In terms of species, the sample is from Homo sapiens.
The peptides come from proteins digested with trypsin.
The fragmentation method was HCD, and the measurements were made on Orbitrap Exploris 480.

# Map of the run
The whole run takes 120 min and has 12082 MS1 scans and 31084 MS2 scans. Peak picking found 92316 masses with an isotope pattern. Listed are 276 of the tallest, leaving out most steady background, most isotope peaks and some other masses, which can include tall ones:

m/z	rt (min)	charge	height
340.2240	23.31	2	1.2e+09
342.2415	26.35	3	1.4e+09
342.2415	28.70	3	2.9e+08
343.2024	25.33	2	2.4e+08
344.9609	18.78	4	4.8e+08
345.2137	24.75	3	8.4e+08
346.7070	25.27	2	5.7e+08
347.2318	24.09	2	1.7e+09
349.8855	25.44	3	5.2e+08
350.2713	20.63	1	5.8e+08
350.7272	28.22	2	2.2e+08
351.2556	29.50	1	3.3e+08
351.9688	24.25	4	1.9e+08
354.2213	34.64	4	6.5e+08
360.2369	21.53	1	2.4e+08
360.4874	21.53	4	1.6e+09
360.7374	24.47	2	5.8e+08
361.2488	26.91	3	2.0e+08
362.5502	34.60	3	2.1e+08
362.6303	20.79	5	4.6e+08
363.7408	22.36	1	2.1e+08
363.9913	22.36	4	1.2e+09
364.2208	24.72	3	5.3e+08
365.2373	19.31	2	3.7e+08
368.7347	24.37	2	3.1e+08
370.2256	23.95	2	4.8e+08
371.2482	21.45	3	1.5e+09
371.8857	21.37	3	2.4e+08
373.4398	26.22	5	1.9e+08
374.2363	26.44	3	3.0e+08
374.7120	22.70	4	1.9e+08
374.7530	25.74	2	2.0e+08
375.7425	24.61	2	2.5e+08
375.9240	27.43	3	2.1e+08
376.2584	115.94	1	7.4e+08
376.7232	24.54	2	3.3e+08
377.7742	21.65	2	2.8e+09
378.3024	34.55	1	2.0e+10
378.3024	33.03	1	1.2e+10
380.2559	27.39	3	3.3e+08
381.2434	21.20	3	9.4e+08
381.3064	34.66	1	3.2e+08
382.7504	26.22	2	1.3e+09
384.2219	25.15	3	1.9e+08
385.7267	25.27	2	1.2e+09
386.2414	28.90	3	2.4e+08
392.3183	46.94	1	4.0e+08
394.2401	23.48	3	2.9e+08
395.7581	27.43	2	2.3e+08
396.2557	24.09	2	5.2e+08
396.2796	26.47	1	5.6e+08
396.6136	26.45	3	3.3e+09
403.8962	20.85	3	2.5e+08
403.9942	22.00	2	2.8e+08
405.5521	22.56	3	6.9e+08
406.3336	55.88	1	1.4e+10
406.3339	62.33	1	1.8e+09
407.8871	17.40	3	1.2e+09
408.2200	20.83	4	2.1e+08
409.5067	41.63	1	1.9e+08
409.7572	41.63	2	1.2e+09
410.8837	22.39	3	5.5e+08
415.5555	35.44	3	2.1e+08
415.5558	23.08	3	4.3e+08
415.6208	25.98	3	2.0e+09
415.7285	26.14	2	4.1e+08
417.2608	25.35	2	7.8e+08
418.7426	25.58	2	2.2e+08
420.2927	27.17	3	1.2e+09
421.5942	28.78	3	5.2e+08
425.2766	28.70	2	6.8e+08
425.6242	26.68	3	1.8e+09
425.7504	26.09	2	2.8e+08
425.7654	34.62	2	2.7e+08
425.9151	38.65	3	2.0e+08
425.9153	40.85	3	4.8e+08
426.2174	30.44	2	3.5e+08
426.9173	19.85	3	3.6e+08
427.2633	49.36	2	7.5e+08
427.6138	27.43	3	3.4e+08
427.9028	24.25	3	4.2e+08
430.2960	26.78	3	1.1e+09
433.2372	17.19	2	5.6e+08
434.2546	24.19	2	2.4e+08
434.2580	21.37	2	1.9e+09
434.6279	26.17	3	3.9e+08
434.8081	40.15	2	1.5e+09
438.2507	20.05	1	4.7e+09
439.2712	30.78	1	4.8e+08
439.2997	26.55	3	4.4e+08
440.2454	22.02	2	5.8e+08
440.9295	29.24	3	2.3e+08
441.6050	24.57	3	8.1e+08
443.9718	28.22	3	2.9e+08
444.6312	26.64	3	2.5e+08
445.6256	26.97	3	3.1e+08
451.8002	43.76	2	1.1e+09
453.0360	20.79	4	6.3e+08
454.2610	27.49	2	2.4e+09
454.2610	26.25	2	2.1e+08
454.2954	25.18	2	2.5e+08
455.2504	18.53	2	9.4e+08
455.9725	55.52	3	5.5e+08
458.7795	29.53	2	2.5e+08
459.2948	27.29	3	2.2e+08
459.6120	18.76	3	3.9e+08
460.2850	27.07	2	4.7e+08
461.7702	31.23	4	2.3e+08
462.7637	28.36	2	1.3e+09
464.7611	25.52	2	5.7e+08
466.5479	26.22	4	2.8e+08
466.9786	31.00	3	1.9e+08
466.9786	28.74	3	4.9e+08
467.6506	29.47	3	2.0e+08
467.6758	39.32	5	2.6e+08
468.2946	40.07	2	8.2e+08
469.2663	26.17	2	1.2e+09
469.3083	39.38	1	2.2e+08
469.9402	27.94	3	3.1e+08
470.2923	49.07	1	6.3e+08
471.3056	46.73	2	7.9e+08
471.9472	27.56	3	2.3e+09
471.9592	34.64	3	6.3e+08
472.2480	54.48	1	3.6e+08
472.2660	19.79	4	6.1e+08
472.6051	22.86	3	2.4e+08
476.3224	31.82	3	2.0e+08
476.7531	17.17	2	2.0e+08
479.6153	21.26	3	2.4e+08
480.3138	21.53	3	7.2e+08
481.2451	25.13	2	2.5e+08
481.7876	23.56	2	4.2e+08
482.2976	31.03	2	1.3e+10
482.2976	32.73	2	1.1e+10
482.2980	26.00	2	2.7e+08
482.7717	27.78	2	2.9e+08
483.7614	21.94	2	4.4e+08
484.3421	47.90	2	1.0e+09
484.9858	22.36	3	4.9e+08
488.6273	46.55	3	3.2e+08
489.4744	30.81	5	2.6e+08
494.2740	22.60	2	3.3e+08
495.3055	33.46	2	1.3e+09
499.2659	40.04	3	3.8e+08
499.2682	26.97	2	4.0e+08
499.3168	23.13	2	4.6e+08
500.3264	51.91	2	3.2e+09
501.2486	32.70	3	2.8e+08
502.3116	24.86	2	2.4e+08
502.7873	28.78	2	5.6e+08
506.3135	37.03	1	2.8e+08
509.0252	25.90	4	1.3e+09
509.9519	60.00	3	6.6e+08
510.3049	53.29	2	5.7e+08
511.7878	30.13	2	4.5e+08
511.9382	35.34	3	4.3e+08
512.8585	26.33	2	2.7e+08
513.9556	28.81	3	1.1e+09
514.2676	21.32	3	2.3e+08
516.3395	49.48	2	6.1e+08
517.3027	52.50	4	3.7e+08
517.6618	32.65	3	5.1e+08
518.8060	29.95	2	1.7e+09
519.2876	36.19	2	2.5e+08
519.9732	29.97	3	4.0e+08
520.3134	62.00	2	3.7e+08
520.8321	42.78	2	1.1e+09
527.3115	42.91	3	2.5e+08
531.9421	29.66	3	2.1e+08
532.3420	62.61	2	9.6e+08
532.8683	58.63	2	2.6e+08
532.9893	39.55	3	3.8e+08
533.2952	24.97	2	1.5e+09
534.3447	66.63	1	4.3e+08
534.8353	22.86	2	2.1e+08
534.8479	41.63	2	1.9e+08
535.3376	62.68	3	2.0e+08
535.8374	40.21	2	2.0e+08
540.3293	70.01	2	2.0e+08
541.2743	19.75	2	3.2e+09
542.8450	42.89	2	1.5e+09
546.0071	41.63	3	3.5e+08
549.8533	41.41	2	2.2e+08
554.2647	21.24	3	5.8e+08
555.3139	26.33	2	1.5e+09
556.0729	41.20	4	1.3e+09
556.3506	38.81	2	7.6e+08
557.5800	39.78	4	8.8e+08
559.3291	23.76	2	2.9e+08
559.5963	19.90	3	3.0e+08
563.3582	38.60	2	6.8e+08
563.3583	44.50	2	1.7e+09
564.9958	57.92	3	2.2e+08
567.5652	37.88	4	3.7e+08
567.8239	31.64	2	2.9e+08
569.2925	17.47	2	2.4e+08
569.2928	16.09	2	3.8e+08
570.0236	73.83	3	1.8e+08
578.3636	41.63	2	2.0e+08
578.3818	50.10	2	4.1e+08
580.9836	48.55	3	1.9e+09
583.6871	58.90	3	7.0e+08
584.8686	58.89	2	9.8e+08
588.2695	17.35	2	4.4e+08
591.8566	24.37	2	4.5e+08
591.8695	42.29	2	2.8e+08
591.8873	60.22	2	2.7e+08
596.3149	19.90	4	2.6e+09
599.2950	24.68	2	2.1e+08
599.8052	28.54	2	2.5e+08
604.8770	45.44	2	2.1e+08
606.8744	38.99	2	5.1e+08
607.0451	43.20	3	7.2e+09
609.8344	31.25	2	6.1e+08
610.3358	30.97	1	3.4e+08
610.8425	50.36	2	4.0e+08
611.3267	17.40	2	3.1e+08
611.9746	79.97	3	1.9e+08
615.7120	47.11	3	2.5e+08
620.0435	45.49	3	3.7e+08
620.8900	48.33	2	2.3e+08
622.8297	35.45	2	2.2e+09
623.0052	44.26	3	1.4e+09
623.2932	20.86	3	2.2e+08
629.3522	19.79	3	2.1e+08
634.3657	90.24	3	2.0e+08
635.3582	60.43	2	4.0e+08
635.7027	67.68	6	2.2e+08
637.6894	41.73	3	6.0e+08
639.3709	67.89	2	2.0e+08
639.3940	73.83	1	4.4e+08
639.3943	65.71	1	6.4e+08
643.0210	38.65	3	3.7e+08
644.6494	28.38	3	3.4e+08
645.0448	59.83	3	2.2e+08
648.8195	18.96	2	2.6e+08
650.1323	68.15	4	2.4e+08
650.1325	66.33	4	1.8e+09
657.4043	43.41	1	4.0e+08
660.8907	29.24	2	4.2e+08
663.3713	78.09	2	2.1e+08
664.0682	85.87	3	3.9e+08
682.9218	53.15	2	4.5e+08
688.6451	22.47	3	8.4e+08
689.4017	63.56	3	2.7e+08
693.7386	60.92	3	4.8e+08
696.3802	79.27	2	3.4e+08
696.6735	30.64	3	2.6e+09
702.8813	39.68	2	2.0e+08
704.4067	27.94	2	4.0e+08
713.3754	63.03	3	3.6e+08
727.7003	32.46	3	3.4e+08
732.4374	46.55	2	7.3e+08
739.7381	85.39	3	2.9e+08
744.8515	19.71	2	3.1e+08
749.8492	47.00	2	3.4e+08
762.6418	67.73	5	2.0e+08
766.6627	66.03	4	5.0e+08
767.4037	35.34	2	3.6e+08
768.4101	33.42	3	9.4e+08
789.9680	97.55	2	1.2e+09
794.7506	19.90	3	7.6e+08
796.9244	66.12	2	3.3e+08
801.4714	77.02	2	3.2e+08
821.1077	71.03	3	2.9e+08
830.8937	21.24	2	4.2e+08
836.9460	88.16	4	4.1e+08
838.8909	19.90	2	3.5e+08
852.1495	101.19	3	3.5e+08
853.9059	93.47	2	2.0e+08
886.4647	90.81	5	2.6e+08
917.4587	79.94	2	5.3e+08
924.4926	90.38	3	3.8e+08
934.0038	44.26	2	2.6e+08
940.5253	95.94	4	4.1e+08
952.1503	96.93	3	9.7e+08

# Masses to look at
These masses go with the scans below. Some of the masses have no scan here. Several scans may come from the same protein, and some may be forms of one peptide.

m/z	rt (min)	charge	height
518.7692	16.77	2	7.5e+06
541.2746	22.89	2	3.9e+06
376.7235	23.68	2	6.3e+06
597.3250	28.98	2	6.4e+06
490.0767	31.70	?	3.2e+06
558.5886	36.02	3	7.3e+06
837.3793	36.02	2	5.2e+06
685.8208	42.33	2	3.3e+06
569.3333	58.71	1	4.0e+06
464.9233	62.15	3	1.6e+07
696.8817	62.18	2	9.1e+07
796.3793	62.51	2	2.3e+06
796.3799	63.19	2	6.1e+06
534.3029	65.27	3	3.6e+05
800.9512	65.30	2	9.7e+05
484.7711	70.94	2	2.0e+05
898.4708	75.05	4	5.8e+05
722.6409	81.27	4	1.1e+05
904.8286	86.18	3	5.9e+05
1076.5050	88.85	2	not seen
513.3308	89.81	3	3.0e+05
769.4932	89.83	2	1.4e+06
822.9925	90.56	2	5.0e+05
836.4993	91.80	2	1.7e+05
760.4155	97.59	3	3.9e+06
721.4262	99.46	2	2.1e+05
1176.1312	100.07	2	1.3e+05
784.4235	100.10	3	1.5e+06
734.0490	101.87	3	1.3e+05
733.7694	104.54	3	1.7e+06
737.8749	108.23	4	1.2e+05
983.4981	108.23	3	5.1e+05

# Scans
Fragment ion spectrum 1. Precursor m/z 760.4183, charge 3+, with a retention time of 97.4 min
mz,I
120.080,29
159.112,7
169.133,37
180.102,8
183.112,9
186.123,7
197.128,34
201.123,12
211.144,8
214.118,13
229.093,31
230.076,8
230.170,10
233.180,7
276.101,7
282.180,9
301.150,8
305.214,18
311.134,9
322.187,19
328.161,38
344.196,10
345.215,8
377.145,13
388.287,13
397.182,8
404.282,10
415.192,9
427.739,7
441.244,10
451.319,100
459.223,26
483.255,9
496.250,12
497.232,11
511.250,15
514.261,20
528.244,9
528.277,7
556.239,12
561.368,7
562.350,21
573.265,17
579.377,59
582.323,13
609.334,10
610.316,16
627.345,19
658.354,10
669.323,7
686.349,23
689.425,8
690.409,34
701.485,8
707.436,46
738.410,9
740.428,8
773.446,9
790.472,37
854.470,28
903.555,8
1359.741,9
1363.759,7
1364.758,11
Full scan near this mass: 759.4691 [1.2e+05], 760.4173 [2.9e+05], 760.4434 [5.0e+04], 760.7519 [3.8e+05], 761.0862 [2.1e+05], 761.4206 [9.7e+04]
First choice: ISVNNVLPVFDNLM[+15.9949]QQK[+304.2071] (confidence 0.99)
Protein: Cathepsin D (CTSD, P07339)
Explained peaks: 120.08 [imm. F]; 169.13 [internal PV-CO]; 183.11 [b2-H2O+]; 186.12 [internal VN-CO]; 197.13 [internal PV]; 201.12 [b2+]; 211.14 [internal LP]; 214.12 [internal VN]; 229.09 [internal NN]; 230.08 [internal DN]; 276.10 [internal M[+15.9949]Q]; 282.18 [b3-H2O+]; 301.15 [internal SVN]; 305.21 [tag ion]; 328.16 [internal VNN]; 344.20 [internal PVF]; 377.15 [internal FDN]; 415.19 [internal SVNN]; 427.74 [y4++]; 441.24 [internal NNVL]; 451.32 [y1+]; 459.22 [internal PVFD]; 511.25 [b5-NH3+]; 528.28 [b5+]; 561.37 [y2-H2O+]; 562.35 [y2-NH3+]; 573.27 [internal PVFDN]; 579.38 [y2+]; 609.33 [b6-H2O+]; 610.32 [b6-NH3+]; 627.35 [b6+]; 686.35 [internal PVFDNL]; 689.43 [y3-H2O+]; 690.41 [y3-NH3+]; 707.44 [y3+]; 740.43 [b7+]; 790.47 [y4-CH4SO+]; 854.47 [y4+]; 903.56 [y5-CH4SO+]

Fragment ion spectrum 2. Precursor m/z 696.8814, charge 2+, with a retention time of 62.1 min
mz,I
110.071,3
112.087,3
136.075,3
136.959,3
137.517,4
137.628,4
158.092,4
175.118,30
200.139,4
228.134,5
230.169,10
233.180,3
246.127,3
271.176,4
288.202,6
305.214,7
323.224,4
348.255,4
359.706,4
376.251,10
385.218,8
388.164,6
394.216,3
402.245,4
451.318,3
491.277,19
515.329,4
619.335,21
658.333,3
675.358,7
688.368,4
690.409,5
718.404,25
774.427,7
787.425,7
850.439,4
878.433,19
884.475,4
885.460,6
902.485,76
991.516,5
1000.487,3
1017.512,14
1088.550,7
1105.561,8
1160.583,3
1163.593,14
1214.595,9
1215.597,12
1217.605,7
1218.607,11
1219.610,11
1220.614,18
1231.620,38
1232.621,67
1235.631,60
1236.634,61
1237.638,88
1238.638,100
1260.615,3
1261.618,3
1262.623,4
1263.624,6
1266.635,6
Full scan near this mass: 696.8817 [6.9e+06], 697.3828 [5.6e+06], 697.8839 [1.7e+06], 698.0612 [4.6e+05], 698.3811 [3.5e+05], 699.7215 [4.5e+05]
First choice: [+304.2071]-ADQVC[+57.0215]INLR (confidence 0.99)
Protein: EGF-containing fibulin-like extracellular matrix protein 1 (EFEMP1, Q12805)
Explained peaks: 112.09 [imm. R-NH3]; 158.09 [y1-NH3+]; 175.12 [y1+]; 271.18 [y2-NH3+]; 288.20 [y2+]; 305.21 [tag ion]; 348.26 [a1+]; 376.25 [b1+]; 385.22 [y3-NH3+]; 388.16 [internal QVC[+57.0215]]; 402.25 [y3+]; 491.28 [b2+]; 515.33 [y4+]; 619.34 [b3+]; 658.33 [y5-NH3+]; 675.36 [y5+]; 688.37 [prec-NH3++]; 690.41 [a4+]; 718.40 [b4+]; 774.43 [y6+]; 850.44 [a5+]; 878.43 [b5+]; 885.46 [y7-NH3+]; 902.49 [y7+]; 991.52 [b6+]; 1000.49 [y8-NH3+]; 1017.51 [y8+]; 1105.56 [b7+]

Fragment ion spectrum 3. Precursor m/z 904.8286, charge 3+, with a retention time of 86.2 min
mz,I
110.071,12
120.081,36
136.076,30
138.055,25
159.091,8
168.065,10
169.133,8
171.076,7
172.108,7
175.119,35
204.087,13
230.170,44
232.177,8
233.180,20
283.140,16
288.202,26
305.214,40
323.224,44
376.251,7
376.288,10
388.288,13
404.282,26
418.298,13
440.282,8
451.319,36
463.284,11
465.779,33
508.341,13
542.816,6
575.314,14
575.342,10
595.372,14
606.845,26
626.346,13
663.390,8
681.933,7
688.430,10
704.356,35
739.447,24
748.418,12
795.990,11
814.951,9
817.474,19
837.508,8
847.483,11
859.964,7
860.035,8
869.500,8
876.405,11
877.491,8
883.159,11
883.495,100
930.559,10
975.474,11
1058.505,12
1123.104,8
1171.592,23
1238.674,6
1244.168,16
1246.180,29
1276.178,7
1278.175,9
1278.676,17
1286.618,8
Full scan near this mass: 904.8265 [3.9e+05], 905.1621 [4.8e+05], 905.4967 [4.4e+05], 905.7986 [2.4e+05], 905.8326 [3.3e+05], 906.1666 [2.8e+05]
First choice: [+304.2071]-VGNIEIK[+304.2071]DLM[+15.9949]VGDEASELR (confidence 0.99)
Protein: Actin-related protein 2 (ACTR2, P61160)
Explained peaks: 175.12 [y1+]; 288.20 [y2+]; 305.21 [tag ion]; 376.29 [a1+]; 404.28 [b1+]; 575.31 [y5+]; 575.34 [b3+]; 681.93 [b7++]; 688.43 [b4+]; 704.36 [y6+]; 739.45 [b8++]; 795.99 [b9++]; 817.47 [b5+]; 869.50 [b10++]; 876.41 [y8+]; 883.50 [prec-CH4SO+++]; 930.56 [b6+]; 975.47 [y9+]; 1058.51 [y10-CH4SO+]; 1171.59 [y11-CH4SO+]; 1286.62 [y12-CH4SO+]

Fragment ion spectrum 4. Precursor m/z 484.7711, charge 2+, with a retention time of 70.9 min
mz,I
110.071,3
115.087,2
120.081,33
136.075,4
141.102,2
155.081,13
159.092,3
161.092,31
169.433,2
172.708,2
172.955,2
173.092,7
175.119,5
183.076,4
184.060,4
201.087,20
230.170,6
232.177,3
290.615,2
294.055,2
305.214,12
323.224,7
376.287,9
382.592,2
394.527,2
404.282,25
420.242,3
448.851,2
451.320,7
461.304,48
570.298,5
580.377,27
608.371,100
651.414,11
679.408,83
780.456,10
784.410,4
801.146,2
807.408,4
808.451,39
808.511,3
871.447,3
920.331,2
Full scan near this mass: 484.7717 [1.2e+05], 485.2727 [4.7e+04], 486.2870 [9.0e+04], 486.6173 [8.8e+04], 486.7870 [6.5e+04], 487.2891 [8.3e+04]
First choice: [+304.2071]-VGFAEAA (confidence 0.90)
Protein: Cathepsin D (CTSD, P07339)
Explained peaks: 120.08 [imm. F]; 161.09 [y2+]; 173.09 [internal AE-CO]; 183.08 [internal AE-H2O]; 201.09 [internal AE]; 305.21 [tag ion]; 376.29 [a1+]; 404.28 [b1+]; 461.30 [b2+]; 580.38 [a3+]; 608.37 [b3+]; 651.41 [a4+]; 679.41 [b4+]; 780.46 [a5+]; 808.45 [b5+]

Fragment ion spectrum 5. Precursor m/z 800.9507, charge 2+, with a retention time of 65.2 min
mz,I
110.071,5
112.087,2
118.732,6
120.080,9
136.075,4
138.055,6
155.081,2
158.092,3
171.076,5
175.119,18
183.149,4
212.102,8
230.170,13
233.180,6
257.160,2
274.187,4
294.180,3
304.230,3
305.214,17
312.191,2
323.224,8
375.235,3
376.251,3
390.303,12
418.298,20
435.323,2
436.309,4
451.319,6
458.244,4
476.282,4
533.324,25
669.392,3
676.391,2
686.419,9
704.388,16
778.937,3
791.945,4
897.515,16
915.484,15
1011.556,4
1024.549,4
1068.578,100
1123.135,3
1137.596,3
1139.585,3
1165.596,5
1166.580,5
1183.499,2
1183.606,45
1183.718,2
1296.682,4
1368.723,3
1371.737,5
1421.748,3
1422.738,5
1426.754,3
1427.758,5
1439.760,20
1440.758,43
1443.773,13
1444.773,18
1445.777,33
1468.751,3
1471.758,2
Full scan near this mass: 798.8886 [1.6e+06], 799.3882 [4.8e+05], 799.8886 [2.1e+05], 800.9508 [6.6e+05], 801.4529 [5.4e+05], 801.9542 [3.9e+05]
First choice: [+304.2071]-IN[+0.9840]GNPNPITTVR (confidence 0.99)
Protein: Matrix-remodeling-associated protein 5 (MXRA5, Q9NR99)
Explained peaks: 112.09 [imm. R-NH3]; 158.09 [y1-NH3+]; 175.12 [y1+]; 212.10 [internal NP]; 257.16 [y2-NH3+]; 274.19 [y2+]; 294.18 [internal PIT-H2O]; 305.21 [tag ion]; 312.19 [internal PIT]; 375.24 [y3+]; 390.30 [a1+]; 418.30 [b1+]; 476.28 [y4+]; 533.32 [b2+]; 669.39 [y6-NH3+]; 676.39 [a4+]; 686.42 [y6+]; 704.39 [b4+]; 791.95 [prec-H2O++]; 897.52 [y8+]; 915.48 [b6+]; 1011.56 [y9+]; 1068.58 [y10+]; 1165.60 [y11-H2O+]; 1166.58 [y11-NH3+]; 1183.61 [y11+]

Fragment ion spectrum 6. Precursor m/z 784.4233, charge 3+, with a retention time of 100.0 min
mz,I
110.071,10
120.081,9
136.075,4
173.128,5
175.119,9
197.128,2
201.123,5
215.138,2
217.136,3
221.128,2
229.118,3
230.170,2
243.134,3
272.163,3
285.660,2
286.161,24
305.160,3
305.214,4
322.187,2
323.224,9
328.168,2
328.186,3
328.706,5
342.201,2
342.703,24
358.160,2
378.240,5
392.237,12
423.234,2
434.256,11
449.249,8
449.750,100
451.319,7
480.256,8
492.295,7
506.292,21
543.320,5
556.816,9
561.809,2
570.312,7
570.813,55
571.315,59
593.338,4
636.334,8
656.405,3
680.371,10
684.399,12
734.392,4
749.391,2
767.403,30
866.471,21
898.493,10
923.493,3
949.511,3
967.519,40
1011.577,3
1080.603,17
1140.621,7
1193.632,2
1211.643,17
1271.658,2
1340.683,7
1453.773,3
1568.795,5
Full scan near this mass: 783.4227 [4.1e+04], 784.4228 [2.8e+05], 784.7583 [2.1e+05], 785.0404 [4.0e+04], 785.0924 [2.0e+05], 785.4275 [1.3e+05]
First choice: [+304.2071]-EHIVDLEMLTVSSIGTFR (confidence 0.99)
Protein: EGF-containing fibulin-like extracellular matrix protein 1 (EFEMP1, Q12805)
Explained peaks: 110.07 [imm. H]; 120.08 [imm. F]; 173.13 [internal TV-CO]; 175.12 [y1+]; 197.13 [internal LT-H2O]; 201.12 [internal TV]; 215.14 [internal LT]; 229.12 [internal DL]; 243.13 [internal LE]; 286.16 [b2++]; 305.16 [y2-NH3+]; 305.21 [tag ion]; 322.19 [y2+]; 328.19 [internal IVD]; 342.70 [b3++]; 358.16 [internal DLE]; 392.24 [b4++]; 423.23 [y3+]; 434.26 [b1+]; 449.75 [b5++]; 480.26 [y4+]; 506.29 [b6++]; 543.32 [a2+]; 561.81 [b7-H2O++]; 570.81 [b7++]; 571.32 [b2+]; 593.34 [y5+]; 636.33 [b8++]; 656.41 [a3+]; 680.37 [y6+]; 684.40 [b3+]; 734.39 [b10-H2O++]; 749.39 [y7-H2O+]; 767.40 [y7+]; 866.47 [y8+]; 898.49 [b5+]; 949.51 [y9-H2O+]; 967.52 [y9+]; 1011.58 [b6+]; 1080.60 [y10+]; 1140.62 [b7+]; 1193.63 [y11-H2O+]; 1211.64 [y11+]; 1271.66 [b8+]; 1340.68 [y12+]; 1453.77 [y13+]; 1568.80 [y14+]

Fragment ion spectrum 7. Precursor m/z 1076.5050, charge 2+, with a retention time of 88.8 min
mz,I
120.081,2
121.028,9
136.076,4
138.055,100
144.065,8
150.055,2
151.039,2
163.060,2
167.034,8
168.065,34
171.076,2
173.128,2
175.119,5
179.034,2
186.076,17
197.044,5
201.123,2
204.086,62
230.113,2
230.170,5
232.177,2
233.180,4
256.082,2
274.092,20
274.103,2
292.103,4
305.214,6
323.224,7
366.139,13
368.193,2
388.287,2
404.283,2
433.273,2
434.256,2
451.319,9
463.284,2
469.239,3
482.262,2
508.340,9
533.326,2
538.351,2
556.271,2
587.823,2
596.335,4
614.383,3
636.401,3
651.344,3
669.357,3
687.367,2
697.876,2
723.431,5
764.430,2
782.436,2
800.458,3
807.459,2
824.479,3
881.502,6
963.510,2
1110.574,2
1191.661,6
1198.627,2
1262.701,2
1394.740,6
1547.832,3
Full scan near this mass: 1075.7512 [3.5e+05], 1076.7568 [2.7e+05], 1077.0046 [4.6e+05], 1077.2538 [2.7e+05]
First choice: unidentified

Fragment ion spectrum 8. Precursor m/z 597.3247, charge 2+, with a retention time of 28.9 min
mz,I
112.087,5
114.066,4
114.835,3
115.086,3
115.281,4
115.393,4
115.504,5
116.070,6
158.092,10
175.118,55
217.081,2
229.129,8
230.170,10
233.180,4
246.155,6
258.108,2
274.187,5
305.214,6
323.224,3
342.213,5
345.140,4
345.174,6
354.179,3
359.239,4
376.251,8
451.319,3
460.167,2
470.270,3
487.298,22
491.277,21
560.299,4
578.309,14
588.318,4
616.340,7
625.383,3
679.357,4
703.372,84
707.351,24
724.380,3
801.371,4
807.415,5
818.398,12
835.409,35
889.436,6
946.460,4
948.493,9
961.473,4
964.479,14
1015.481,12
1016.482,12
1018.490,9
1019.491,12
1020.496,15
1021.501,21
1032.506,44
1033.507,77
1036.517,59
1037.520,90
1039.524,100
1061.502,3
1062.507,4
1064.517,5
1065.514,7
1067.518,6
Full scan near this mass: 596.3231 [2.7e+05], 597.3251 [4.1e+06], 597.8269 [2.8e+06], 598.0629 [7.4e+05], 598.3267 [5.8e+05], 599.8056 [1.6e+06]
First choice: [+304.2071]-ADSEQLAR (confidence 0.99)
Protein: Rho-associated protein kinase 2 (ROCK2, O75116)
Explained peaks: 112.09 [imm. R-NH3]; 158.09 [y1-NH3+]; 175.12 [y1+]; 229.13 [y2-NH3+]; 246.16 [y2+]; 305.21 [tag ion]; 342.21 [y3-NH3+]; 345.14 [internal SEQ]; 359.24 [y3+]; 376.25 [b1+]; 460.17 [internal DSEQ]; 470.27 [y4-NH3+]; 487.30 [y4+]; 491.28 [b2+]; 560.30 [b3-H2O+]; 578.31 [b3+]; 588.32 [prec-H2O++]; 616.34 [y5+]; 679.36 [a4+]; 703.37 [y6+]; 707.35 [b4+]; 801.37 [y7-NH3+]; 807.42 [a5+]; 818.40 [y7+]; 835.41 [b5+]; 948.49 [b6+]

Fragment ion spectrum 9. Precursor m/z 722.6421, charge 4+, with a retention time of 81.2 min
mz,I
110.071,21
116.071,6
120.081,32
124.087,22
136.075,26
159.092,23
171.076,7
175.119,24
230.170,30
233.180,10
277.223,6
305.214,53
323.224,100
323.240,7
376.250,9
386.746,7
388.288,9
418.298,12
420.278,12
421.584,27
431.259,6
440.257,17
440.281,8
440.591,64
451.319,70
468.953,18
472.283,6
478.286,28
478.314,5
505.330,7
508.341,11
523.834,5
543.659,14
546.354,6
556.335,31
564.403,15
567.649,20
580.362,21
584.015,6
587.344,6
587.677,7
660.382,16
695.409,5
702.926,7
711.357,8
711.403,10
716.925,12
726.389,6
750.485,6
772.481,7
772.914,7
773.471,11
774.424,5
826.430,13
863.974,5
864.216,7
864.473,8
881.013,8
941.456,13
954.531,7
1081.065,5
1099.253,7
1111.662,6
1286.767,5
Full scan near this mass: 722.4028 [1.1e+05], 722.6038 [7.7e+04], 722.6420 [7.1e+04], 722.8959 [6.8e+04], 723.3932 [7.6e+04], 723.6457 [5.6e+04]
First choice: unidentified

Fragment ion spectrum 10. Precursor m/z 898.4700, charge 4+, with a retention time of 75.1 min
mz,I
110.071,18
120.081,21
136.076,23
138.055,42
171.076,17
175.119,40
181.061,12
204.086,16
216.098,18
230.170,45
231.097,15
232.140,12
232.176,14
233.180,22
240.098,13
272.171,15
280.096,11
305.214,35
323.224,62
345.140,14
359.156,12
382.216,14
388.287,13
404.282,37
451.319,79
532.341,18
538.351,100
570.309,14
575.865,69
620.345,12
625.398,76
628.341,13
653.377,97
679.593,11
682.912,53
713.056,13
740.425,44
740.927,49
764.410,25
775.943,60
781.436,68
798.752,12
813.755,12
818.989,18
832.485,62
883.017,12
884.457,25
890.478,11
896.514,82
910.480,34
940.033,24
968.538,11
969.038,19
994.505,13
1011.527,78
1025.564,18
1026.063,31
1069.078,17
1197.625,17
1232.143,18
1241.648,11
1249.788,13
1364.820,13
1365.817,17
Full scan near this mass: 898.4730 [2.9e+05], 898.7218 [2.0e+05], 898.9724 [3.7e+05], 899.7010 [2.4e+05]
First choice: no peptide assigned

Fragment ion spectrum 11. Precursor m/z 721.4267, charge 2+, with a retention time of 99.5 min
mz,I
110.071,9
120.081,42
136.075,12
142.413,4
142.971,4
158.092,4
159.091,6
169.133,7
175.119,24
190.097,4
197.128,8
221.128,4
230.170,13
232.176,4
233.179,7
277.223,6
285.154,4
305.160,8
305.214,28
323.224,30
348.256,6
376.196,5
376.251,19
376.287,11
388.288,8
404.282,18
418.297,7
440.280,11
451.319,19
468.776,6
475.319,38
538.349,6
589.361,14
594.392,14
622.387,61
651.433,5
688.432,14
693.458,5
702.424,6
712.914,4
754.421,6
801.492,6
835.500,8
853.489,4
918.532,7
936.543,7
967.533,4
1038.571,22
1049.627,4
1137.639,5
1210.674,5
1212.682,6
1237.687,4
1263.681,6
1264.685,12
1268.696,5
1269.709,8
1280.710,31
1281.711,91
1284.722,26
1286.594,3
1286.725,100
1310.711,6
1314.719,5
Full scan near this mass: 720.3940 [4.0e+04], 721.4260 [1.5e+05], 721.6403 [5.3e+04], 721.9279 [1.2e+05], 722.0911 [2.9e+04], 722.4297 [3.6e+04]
First choice: [+304.2071]-VANVFTLAFR (confidence 0.99)
Protein: Eosinophil peroxidase (EPX, P11678)
Explained peaks: 120.08 [imm. F]; 158.09 [y1-NH3+]; 175.12 [y1+]; 285.15 [internal ANV]; 305.16 [y2-NH3+]; 305.21 [tag ion]; 376.20 [y3-NH3+]; 376.29 [a1+]; 404.28 [b1+]; 475.32 [b2+]; 589.36 [b3+]; 688.43 [b4+]; 712.91 [prec-NH3++]; 754.42 [y6+]; 835.50 [b5+]; 853.49 [y7+]; 918.53 [b6-H2O+]; 936.54 [b6+]; 967.53 [y8+]; 1038.57 [y9+]; 1049.63 [b7+]

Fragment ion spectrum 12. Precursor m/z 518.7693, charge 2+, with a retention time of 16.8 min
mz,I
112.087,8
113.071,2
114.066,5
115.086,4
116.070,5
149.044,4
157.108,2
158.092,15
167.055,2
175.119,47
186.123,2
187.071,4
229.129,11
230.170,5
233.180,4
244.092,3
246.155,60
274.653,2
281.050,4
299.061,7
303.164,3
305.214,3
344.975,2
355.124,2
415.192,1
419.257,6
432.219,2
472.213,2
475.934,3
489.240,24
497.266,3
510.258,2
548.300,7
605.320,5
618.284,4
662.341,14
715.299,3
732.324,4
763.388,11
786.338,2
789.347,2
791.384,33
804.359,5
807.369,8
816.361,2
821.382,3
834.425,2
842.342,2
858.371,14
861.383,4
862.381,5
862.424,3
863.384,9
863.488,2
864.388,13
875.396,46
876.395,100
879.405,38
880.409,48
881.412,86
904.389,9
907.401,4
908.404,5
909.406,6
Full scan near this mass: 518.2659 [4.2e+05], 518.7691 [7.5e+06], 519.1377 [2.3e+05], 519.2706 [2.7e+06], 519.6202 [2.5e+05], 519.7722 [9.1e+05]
First choice: [+304.2071]-NEGGEAR (confidence 0.99)
Protein: Matrix-remodeling-associated protein 5 (MXRA5, Q9NR99)
Explained peaks: 112.09 [imm. R-NH3]; 157.11 [y1-H2O+]; 158.09 [y1-NH3+]; 175.12 [y1+]; 229.13 [y2-NH3+]; 244.09 [internal EGG]; 246.16 [y2+]; 305.21 [tag ion]; 415.19 [y4-NH3+]; 419.26 [b1+]; 432.22 [y4+]; 472.21 [y5-NH3+]; 489.24 [y5+]; 510.26 [prec-NH3++]; 548.30 [b2+]; 605.32 [b3+]; 618.28 [y6+]; 662.34 [b4+]; 763.39 [a5+]; 791.38 [b5+]; 834.43 [a6+]; 862.42 [b6+]

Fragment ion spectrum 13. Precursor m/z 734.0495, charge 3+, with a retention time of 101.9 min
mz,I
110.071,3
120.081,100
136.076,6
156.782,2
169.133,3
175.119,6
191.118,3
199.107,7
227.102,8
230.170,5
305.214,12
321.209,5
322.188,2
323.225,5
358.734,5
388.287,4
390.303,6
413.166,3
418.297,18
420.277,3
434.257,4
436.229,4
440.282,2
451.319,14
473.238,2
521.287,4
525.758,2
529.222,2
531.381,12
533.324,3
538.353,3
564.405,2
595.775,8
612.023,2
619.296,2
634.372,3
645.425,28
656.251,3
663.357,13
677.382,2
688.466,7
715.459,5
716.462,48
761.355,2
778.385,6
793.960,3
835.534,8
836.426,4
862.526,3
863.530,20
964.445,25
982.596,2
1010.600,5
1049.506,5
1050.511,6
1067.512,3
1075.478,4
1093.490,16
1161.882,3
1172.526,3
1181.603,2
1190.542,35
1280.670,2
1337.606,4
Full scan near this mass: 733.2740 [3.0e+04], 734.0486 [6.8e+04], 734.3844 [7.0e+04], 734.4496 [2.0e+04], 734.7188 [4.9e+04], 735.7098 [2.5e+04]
First choice: [+304.2071]-IINAFFPEGEDQVNFR (confidence 0.99)
Protein: Calcineurin B homologous protein 1 (CHP1, Q99653)
Explained peaks: 120.08 [imm. F]; 175.12 [y1+]; 199.11 [internal PE-CO]; 227.10 [internal PE]; 305.21 [tag ion]; 322.19 [y2+]; 390.30 [a1+]; 413.17 [internal PEGE]; 418.30 [b1+]; 436.23 [y3+]; 531.38 [b2+]; 595.78 [y10++]; 645.43 [b3+]; 656.25 [internal PEGEDQ]; 663.36 [y5+]; 688.47 [a4+]; 716.46 [b4+]; 761.36 [y6-NH3+]; 778.39 [y6+]; 835.53 [a5+]; 863.53 [b5+]; 964.45 [y8+]; 1010.60 [b6+]; 1075.48 [y9-H2O+]; 1093.49 [y9+]; 1172.53 [y10-H2O+]; 1190.54 [y10+]; 1337.61 [y11+]

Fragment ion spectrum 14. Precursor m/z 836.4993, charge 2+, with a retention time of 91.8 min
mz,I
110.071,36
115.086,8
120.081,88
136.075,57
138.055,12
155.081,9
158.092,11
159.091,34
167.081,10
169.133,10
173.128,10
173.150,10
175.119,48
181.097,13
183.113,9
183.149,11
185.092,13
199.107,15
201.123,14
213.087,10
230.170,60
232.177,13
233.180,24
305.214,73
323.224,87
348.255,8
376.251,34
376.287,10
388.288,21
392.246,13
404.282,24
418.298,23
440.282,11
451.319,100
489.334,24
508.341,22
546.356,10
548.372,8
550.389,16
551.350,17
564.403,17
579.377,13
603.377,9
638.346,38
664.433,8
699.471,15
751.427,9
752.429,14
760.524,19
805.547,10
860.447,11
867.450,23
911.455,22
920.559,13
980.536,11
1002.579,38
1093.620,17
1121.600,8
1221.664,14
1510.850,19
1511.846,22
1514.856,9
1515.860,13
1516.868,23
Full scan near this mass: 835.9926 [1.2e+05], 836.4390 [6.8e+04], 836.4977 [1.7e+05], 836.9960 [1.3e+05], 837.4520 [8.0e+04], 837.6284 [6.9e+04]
First choice: [+304.2071]-SFNVDLLAGK[+304.2071] (confidence 0.99)
Protein: Galectin-8 (LGALS8, O00214)
Explained peaks: 120.08 [imm. F]; 305.21 [tag ion]; 392.25 [b1+]; 451.32 [y1+]; 508.34 [y2+]; 579.38 [y3+]; 752.43 [b4+]; 805.55 [y5+]; 867.45 [b5+]; 980.54 [b6+]; 1093.62 [b7+]
Looks chimeric with: [+304.2071]-AFDIC[+57.0215]PLVK[+304.2071] (2+, m/z 835.99): 550.39 [y2+]; 638.35 [b3+]; 751.43 [b4+]; 760.52 [y4+]; 911.46 [b5+]; 920.56 [y5+]; 1121.60 [b7+]

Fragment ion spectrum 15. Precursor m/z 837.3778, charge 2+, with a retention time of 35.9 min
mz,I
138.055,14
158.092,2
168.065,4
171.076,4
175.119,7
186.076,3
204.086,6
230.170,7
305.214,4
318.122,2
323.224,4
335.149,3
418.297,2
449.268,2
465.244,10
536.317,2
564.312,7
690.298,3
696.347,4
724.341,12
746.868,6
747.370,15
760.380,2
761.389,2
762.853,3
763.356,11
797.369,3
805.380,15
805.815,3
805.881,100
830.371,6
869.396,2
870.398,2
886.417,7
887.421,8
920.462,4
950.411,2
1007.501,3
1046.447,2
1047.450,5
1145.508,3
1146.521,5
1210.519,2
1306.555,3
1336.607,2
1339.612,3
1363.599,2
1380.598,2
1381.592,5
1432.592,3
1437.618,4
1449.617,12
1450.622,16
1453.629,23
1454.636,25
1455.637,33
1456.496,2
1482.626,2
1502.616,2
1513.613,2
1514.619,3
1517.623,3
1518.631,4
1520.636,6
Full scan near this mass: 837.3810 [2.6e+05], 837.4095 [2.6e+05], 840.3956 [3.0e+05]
First choice: [+304.2071]-C[+57.0215]VC[+57.0215]PVSNAM[+15.9949]C[+57.0215]R (confidence 0.90)
Protein: EGF-containing fibulin-like extracellular matrix protein 1 (EFEMP1, Q12805)
Explained peaks: 158.09 [y1-NH3+]; 175.12 [y1+]; 305.21 [tag ion]; 318.12 [y2-NH3+]; 335.15 [y2+]; 465.24 [b1+]; 536.32 [a2+]; 564.31 [b2+]; 690.30 [y6-CH4SO+]; 696.35 [a3+]; 724.34 [b3+]; 805.38 [prec-CH4SO++]; 886.42 [y8-CH4SO+]; 920.46 [b5+]; 950.41 [y8+]; 1007.50 [b6+]; 1046.45 [y9-CH4SO+]; 1145.51 [y10-CH4SO+]; 1339.61 [b9+]

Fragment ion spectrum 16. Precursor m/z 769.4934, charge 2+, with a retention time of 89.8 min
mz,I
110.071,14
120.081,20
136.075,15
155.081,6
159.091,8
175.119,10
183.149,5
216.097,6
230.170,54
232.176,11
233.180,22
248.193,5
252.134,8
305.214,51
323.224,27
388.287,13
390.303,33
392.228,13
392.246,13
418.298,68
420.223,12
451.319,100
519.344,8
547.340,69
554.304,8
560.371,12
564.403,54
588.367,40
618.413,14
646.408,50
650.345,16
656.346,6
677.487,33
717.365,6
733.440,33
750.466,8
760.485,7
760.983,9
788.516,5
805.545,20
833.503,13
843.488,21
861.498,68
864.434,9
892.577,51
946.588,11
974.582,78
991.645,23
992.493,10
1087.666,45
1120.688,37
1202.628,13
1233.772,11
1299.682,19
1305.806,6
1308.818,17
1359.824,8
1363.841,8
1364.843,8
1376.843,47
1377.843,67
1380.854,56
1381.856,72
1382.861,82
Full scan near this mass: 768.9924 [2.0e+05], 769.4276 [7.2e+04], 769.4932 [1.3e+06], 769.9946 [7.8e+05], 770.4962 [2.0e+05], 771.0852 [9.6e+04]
First choice: [+304.2071]-IEVSQLLK[+304.2071] (confidence 0.90); or [+304.2071]-LEVSQILK[+304.2071] (confidence 0.10)
Protein: Leukocyte surface antigen CD47 (CD47, Q08722) (or a close relative)
Explained peaks (top candidate): 216.10 [internal SQ]; 305.21 [tag ion]; 390.30 [a1+]; 418.30 [b1+]; 451.32 [y1+]; 519.34 [a2+]; 547.34 [b2+]; 564.40 [y2+]; 618.41 [a3+]; 646.41 [b3+]; 677.49 [y3+]; 733.44 [b4+]; 760.49 [prec-H2O++]; 760.98 [prec-NH3++]; 788.52 [y4-NH3+]; 805.55 [y4+]; 833.50 [a5+]; 843.49 [b5-H2O+]; 861.50 [b5+]; 892.58 [y5+]; 946.59 [a6+]; 974.58 [b6+]; 991.65 [y6+]; 1087.67 [b7+]; 1120.69 [y7+]

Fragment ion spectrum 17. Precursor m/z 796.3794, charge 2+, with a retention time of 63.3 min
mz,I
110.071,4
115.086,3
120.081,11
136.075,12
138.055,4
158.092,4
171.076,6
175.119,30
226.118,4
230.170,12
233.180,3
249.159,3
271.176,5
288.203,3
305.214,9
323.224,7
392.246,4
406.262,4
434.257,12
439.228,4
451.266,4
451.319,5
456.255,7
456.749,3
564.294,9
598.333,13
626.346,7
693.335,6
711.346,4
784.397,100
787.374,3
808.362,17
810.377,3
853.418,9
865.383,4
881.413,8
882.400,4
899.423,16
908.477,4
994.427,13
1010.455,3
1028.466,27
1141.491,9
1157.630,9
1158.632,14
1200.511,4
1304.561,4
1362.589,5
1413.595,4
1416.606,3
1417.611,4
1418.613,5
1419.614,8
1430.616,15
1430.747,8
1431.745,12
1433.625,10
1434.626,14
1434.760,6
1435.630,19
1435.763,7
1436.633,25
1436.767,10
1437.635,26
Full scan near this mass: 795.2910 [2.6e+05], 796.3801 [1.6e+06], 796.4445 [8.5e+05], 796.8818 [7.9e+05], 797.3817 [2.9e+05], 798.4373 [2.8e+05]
First choice: [+304.2071]-SGN[+0.9840]EN[+0.9840]GEFYLR (confidence 0.98)
Protein: EGF-containing fibulin-like extracellular matrix protein 1 (EFEMP1, Q12805)
Explained peaks: 120.08 [imm. F]; 136.08 [imm. Y]; 158.09 [y1-NH3+]; 175.12 [y1+]; 271.18 [y2-NH3+]; 288.20 [y2+]; 305.21 [tag ion]; 392.25 [b1+]; 451.27 [y3+]; 564.29 [b3+]; 598.33 [y4+]; 693.34 [b4+]; 784.40 [y6+]; 787.37 [prec-H2O++]; 808.36 [b5+]; 865.38 [b6+]; 881.41 [y7-H2O+]; 882.40 [y7-NH3+]; 899.42 [y7+]; 994.43 [b7+]; 1010.46 [y8-H2O+]; 1028.47 [y8+]; 1141.49 [b8+]; 1200.51 [y10+]; 1304.56 [b9+]

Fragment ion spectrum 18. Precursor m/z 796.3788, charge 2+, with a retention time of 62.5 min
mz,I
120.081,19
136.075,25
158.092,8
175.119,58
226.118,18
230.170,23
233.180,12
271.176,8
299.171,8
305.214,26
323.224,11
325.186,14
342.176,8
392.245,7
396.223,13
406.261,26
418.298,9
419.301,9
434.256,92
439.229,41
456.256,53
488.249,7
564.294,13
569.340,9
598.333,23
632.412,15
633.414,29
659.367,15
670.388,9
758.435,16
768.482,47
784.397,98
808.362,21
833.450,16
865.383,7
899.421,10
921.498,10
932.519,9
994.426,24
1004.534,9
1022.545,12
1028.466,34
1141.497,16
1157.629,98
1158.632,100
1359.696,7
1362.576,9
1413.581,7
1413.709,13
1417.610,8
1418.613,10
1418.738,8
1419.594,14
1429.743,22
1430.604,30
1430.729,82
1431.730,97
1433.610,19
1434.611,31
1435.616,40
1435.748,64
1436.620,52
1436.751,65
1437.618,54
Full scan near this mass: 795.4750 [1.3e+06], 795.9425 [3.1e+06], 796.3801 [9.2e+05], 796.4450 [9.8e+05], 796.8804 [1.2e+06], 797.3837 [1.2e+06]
The same precursor as scan 17. Shared peaks include that scan's b6+, b7+, b8+, y1+, y4+, y6+, y7+ and y8+.
First choice: [+304.2071]-SGN[+0.9840]EN[+0.9840]GEFYLR (confidence 0.98)
Protein: EGF-containing fibulin-like extracellular matrix protein 1 (EFEMP1, Q12805)
Explained peaks: 120.08 [imm. F]; 136.08 [imm. Y]; 158.09 [y1-NH3+]; 175.12 [y1+]; 271.18 [y2-NH3+]; 305.21 [tag ion]; 392.25 [b1+]; 564.29 [b3+]; 598.33 [y4+]; 784.40 [y6+]; 808.36 [b5+]; 865.38 [b6+]; 899.42 [y7+]; 994.43 [b7+]; 1028.47 [y8+]; 1141.50 [b8+]

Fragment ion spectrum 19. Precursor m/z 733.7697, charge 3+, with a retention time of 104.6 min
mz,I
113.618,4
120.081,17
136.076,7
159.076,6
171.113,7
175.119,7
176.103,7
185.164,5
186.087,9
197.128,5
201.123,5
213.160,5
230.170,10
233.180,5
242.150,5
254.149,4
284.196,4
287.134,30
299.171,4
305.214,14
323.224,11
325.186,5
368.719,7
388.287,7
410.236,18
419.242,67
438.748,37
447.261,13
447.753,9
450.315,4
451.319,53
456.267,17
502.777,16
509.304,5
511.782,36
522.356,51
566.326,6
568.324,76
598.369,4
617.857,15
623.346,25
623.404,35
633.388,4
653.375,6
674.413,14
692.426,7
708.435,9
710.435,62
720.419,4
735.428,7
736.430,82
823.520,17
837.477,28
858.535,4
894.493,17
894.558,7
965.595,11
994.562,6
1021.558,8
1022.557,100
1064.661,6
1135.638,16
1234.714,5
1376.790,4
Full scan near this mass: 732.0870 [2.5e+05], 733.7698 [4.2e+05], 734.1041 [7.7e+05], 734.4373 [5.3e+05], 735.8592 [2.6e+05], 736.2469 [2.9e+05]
First choice: [+304.2071]-GFGGLTGQIVAALSTAK[+304.2071] (confidence 0.99)
Protein: Proteoglycan 4 (PRG4, Q92954)
Explained peaks: 120.08 [imm. F]; 159.08 [internal TG]; 171.11 [internal GL]; 185.16 [internal IV-CO]; 186.09 [internal GQ]; 201.12 [internal LS]; 213.16 [internal IV]; 242.15 [internal QI]; 284.20 [internal IVA]; 287.13 [internal TGQ]; 299.17 [internal GQI]; 305.21 [tag ion]; 451.32 [y1+]; 509.30 [b2+]; 522.36 [y2+]; 566.33 [b3+]; 623.35 [b4+]; 623.40 [y3+]; 692.43 [y4-H2O+]; 708.44 [a5+]; 710.44 [y4+]; 736.43 [b5+]; 823.52 [y5+]; 837.48 [b6+]; 894.49 [b7+]; 894.56 [y6+]; 965.60 [y7+]; 994.56 [a8+]; 1022.56 [b8+]; 1064.66 [y8+]; 1135.64 [b9+]; 1234.71 [b10+]; 1376.79 [b12+]

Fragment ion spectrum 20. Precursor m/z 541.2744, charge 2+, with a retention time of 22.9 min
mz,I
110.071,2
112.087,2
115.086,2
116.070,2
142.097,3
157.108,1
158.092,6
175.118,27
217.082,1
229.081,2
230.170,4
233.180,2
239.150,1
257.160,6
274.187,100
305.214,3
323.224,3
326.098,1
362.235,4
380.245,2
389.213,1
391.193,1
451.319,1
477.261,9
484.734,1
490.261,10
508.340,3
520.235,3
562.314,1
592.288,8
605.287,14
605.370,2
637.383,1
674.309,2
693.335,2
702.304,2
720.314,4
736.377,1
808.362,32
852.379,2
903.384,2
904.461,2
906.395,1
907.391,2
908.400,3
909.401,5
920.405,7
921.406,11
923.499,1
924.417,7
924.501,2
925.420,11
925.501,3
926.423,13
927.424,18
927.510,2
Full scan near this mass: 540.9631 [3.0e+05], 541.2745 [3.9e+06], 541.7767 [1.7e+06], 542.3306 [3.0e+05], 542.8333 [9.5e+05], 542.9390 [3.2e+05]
First choice: [+304.2071]-GN[+0.9840]DTDVR (confidence 0.99)
Protein: Rho-associated protein kinase 2 (ROCK2, O75116)
Explained peaks: 112.09 [imm. R-NH3]; 157.11 [y1-H2O+]; 158.09 [y1-NH3+]; 175.12 [y1+]; 217.08 [internal DT]; 257.16 [y2-NH3+]; 274.19 [y2+]; 305.21 [tag ion]; 362.24 [b1+]; 389.21 [y3+]; 477.26 [b2+]; 490.26 [y4+]; 592.29 [b3+]; 605.29 [y5+]; 693.34 [b4+]; 702.30 [y6-H2O+]; 720.31 [y6+]; 808.36 [b5+]

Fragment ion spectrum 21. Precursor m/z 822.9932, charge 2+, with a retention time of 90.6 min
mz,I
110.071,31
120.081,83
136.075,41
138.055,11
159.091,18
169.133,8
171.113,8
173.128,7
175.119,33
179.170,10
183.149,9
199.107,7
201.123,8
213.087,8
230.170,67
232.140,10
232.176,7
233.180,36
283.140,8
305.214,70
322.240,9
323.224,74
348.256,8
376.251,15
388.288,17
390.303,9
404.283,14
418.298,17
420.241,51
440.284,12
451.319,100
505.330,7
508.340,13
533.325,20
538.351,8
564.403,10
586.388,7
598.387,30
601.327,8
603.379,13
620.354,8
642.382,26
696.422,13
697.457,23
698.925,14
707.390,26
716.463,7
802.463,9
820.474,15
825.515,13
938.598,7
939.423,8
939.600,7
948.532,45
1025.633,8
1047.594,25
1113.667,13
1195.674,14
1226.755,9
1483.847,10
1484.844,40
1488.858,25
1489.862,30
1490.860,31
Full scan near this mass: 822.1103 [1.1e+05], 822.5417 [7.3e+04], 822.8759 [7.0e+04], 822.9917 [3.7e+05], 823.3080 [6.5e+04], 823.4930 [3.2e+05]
First choice: [+304.2071]-DLSSLQVFK[+304.2071] (confidence 0.99)
Protein: Matrix-remodeling-associated protein 5 (MXRA5, Q9NR99)
Explained peaks: 120.08 [imm. F]; 305.21 [tag ion]; 420.24 [b1+]; 451.32 [y1+]; 505.33 [a2+]; 533.33 [b2+]; 598.39 [y2+]; 620.35 [b3+]; 697.46 [y3+]; 707.39 [b4+]; 802.46 [b5-H2O+]; 820.47 [b5+]; 825.52 [y4+]; 938.60 [y5+]; 939.60 [y5+ M+1]; 948.53 [b6+]; 1025.63 [y6+]; 1047.59 [b7+]

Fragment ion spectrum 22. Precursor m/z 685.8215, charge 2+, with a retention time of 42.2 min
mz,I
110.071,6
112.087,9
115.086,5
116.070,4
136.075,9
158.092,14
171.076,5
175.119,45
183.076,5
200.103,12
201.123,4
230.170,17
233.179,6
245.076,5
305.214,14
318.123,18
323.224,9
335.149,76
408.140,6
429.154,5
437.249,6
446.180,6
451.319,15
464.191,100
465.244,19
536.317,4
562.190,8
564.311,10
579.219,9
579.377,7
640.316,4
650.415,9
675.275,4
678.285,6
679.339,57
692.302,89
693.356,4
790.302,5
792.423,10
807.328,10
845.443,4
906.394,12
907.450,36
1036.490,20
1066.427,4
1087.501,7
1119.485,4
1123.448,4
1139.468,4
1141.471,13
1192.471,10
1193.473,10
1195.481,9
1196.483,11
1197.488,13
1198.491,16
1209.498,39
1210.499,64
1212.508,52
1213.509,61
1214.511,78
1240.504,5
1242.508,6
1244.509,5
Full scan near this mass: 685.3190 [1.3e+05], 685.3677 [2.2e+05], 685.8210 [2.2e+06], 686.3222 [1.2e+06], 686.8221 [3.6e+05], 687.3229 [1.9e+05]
First choice: [+304.2071]-C[+57.0215]VDIDEC[+57.0215]R (confidence 0.99)
Protein: a variant or close relative of EGF-containing fibulin-like extracellular matrix protein 1 (EFEMP1, Q12805)
Explained peaks: 112.09 [imm. R-NH3]; 158.09 [y1-NH3+]; 175.12 [y1+]; 245.08 [internal DE]; 305.21 [tag ion]; 318.12 [y2-NH3+]; 335.15 [y2+]; 437.25 [a1+]; 446.18 [y3-H2O+]; 464.19 [y3+]; 465.24 [b1+]; 536.32 [a2+]; 562.19 [y4-NH3+]; 564.31 [b2+]; 579.22 [y4+]; 675.28 [y5-NH3+]; 679.34 [b3+]; 692.30 [y5+]; 790.30 [y6-NH3+]; 792.42 [b4+]; 807.33 [y6+]; 906.39 [y7+]; 907.45 [b5+]; 1036.49 [b6+]

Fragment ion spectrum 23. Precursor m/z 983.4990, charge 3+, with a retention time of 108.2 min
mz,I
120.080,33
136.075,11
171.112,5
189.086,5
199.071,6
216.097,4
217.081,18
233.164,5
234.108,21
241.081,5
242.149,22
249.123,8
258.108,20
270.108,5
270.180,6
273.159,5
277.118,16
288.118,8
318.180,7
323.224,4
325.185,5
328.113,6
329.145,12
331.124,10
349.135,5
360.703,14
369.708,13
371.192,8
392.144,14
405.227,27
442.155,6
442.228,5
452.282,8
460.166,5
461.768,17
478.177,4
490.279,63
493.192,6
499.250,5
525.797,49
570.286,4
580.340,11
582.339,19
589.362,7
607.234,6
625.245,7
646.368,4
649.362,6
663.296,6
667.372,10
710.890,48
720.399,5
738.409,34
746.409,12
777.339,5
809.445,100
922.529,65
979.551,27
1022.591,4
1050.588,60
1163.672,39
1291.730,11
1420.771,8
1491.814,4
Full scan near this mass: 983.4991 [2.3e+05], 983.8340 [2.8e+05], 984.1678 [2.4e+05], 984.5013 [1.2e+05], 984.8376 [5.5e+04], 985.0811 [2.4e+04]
First choice: [+304.2071]-FQSAAIGALQEASEAYLVGLFEDTN (confidence 0.99)
Protein: Histone H3.3 (H3-3A, P84243)
Explained peaks: 120.08 [imm. F]; 136.08 [imm. Y]; 171.11 [internal IG]; 216.10 [y2-H2O+]; 217.08 [y2-NH3+]; 234.11 [y2+]; 242.15 [internal LQ]; 249.12 [internal FE-CO]; 258.11 [internal QE]; 270.11 [internal EAS-H2O]; 270.18 [internal LVG]; 277.12 [internal FE]; 288.12 [internal EAS]; 318.18 [internal GLF]; 329.15 [internal QEA]; 331.12 [y3-H2O+]; 349.14 [y3+]; 371.19 [internal LQE]; 392.14 [internal FED]; 442.23 [internal ALQE]; 452.28 [b1+]; 460.17 [y4-H2O+]; 478.18 [y4+]; 493.19 [internal FEDT]; 580.34 [b2+]; 607.23 [y5-H2O+]; 625.25 [y5+]; 649.36 [b3-H2O+]; 667.37 [b3+]; 720.40 [b4-H2O+]; 738.41 [b4+]; 777.34 [y7-H2O+]; 809.45 [b5+]; 922.53 [b6+]; 979.55 [b7+]; 1022.59 [a8+]; 1050.59 [b8+]; 1163.67 [b9+]; 1291.73 [b10+]; 1420.77 [b11+]; 1491.81 [b12+]

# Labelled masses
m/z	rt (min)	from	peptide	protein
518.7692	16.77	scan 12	[+304.2071]-NEGGEAR	MXRA5
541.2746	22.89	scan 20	[+304.2071]-GN[+0.9840]DTDVR	ROCK2
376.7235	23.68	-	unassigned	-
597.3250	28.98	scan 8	[+304.2071]-ADSEQLAR	ROCK2
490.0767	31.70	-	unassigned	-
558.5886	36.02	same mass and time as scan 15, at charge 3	[+304.2071]-C[+57.0215]VC[+57.0215]PVSNAM[+15.9949]C[+57.0215]R	EFEMP1
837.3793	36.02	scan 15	[+304.2071]-C[+57.0215]VC[+57.0215]PVSNAM[+15.9949]C[+57.0215]R	EFEMP1
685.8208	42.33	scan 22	[+304.2071]-C[+57.0215]VDIDEC[+57.0215]R	a variant or close relative of EFEMP1
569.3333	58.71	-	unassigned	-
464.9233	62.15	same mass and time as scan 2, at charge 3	[+304.2071]-ADQVC[+57.0215]INLR	EFEMP1
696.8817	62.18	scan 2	[+304.2071]-ADQVC[+57.0215]INLR	EFEMP1
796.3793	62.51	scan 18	[+304.2071]-SGN[+0.9840]EN[+0.9840]GEFYLR	EFEMP1
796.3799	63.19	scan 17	[+304.2071]-SGN[+0.9840]EN[+0.9840]GEFYLR	EFEMP1
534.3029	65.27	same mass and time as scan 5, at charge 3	[+304.2071]-IN[+0.9840]GNPNPITTVR	MXRA5
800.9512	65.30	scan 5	[+304.2071]-IN[+0.9840]GNPNPITTVR	MXRA5
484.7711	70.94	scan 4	[+304.2071]-VGFAEAA	CTSD
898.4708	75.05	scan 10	unassigned	-
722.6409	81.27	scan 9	unassigned	-
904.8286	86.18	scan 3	[+304.2071]-VGNIEIK[+304.2071]DLM[+15.9949]VGDEASELR	ACTR2
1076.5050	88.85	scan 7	unassigned	-
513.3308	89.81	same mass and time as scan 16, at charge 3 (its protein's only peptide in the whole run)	[+304.2071]-IEVSQLLK[+304.2071]	CD47 (or a close relative) (rests on one peptide)
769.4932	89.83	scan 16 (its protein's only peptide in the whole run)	[+304.2071]-IEVSQLLK[+304.2071]	CD47 (or a close relative) (rests on one peptide)
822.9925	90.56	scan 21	[+304.2071]-DLSSLQVFK[+304.2071]	MXRA5
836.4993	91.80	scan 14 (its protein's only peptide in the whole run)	[+304.2071]-SFNVDLLAGK[+304.2071]	LGALS8 (rests on one peptide)
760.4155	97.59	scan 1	ISVNNVLPVFDNLM[+15.9949]QQK[+304.2071]	CTSD
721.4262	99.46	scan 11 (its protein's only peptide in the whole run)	[+304.2071]-VANVFTLAFR	EPX (rests on one peptide)
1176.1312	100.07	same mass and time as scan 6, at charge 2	[+304.2071]-EHIVDLEMLTVSSIGTFR	EFEMP1
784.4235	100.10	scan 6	[+304.2071]-EHIVDLEMLTVSSIGTFR	EFEMP1
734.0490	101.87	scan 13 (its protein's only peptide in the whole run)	[+304.2071]-IINAFFPEGEDQVNFR	CHP1 (rests on one peptide)
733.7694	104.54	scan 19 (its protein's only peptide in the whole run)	[+304.2071]-GFGGLTGQIVAALSTAK[+304.2071]	PRG4 (rests on one peptide)
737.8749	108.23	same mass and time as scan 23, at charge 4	[+304.2071]-FQSAAIGALQEASEAYLVGLFEDTN	H3-3A
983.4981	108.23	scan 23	[+304.2071]-FQSAAIGALQEASEAYLVGLFEDTN	H3-3A

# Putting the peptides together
- Scans 1 and 4: 2 peptides of Cathepsin D (CTSD, P07339). These scans cover residues 206-222 and 404-410 of its 412 residues.
- Scans 2, 6, 15, 17, 18 and 22: 5 peptides of EGF-containing fibulin-like extracellular matrix protein 1 (EFEMP1, Q12805) or of its close relatives.
- Scans 5, 12 and 21: 3 peptides of Matrix-remodeling-associated protein 5 (MXRA5, Q9NR99). These scans cover residues 101-109, 2442-2453 and 2522-2528 of its 2828 residues.
- Scans 8 and 20: 2 peptides of Rho-associated protein kinase 2 (ROCK2, O75116). These scans cover residues 922-929 and 1051-1057 of its 1388 residues.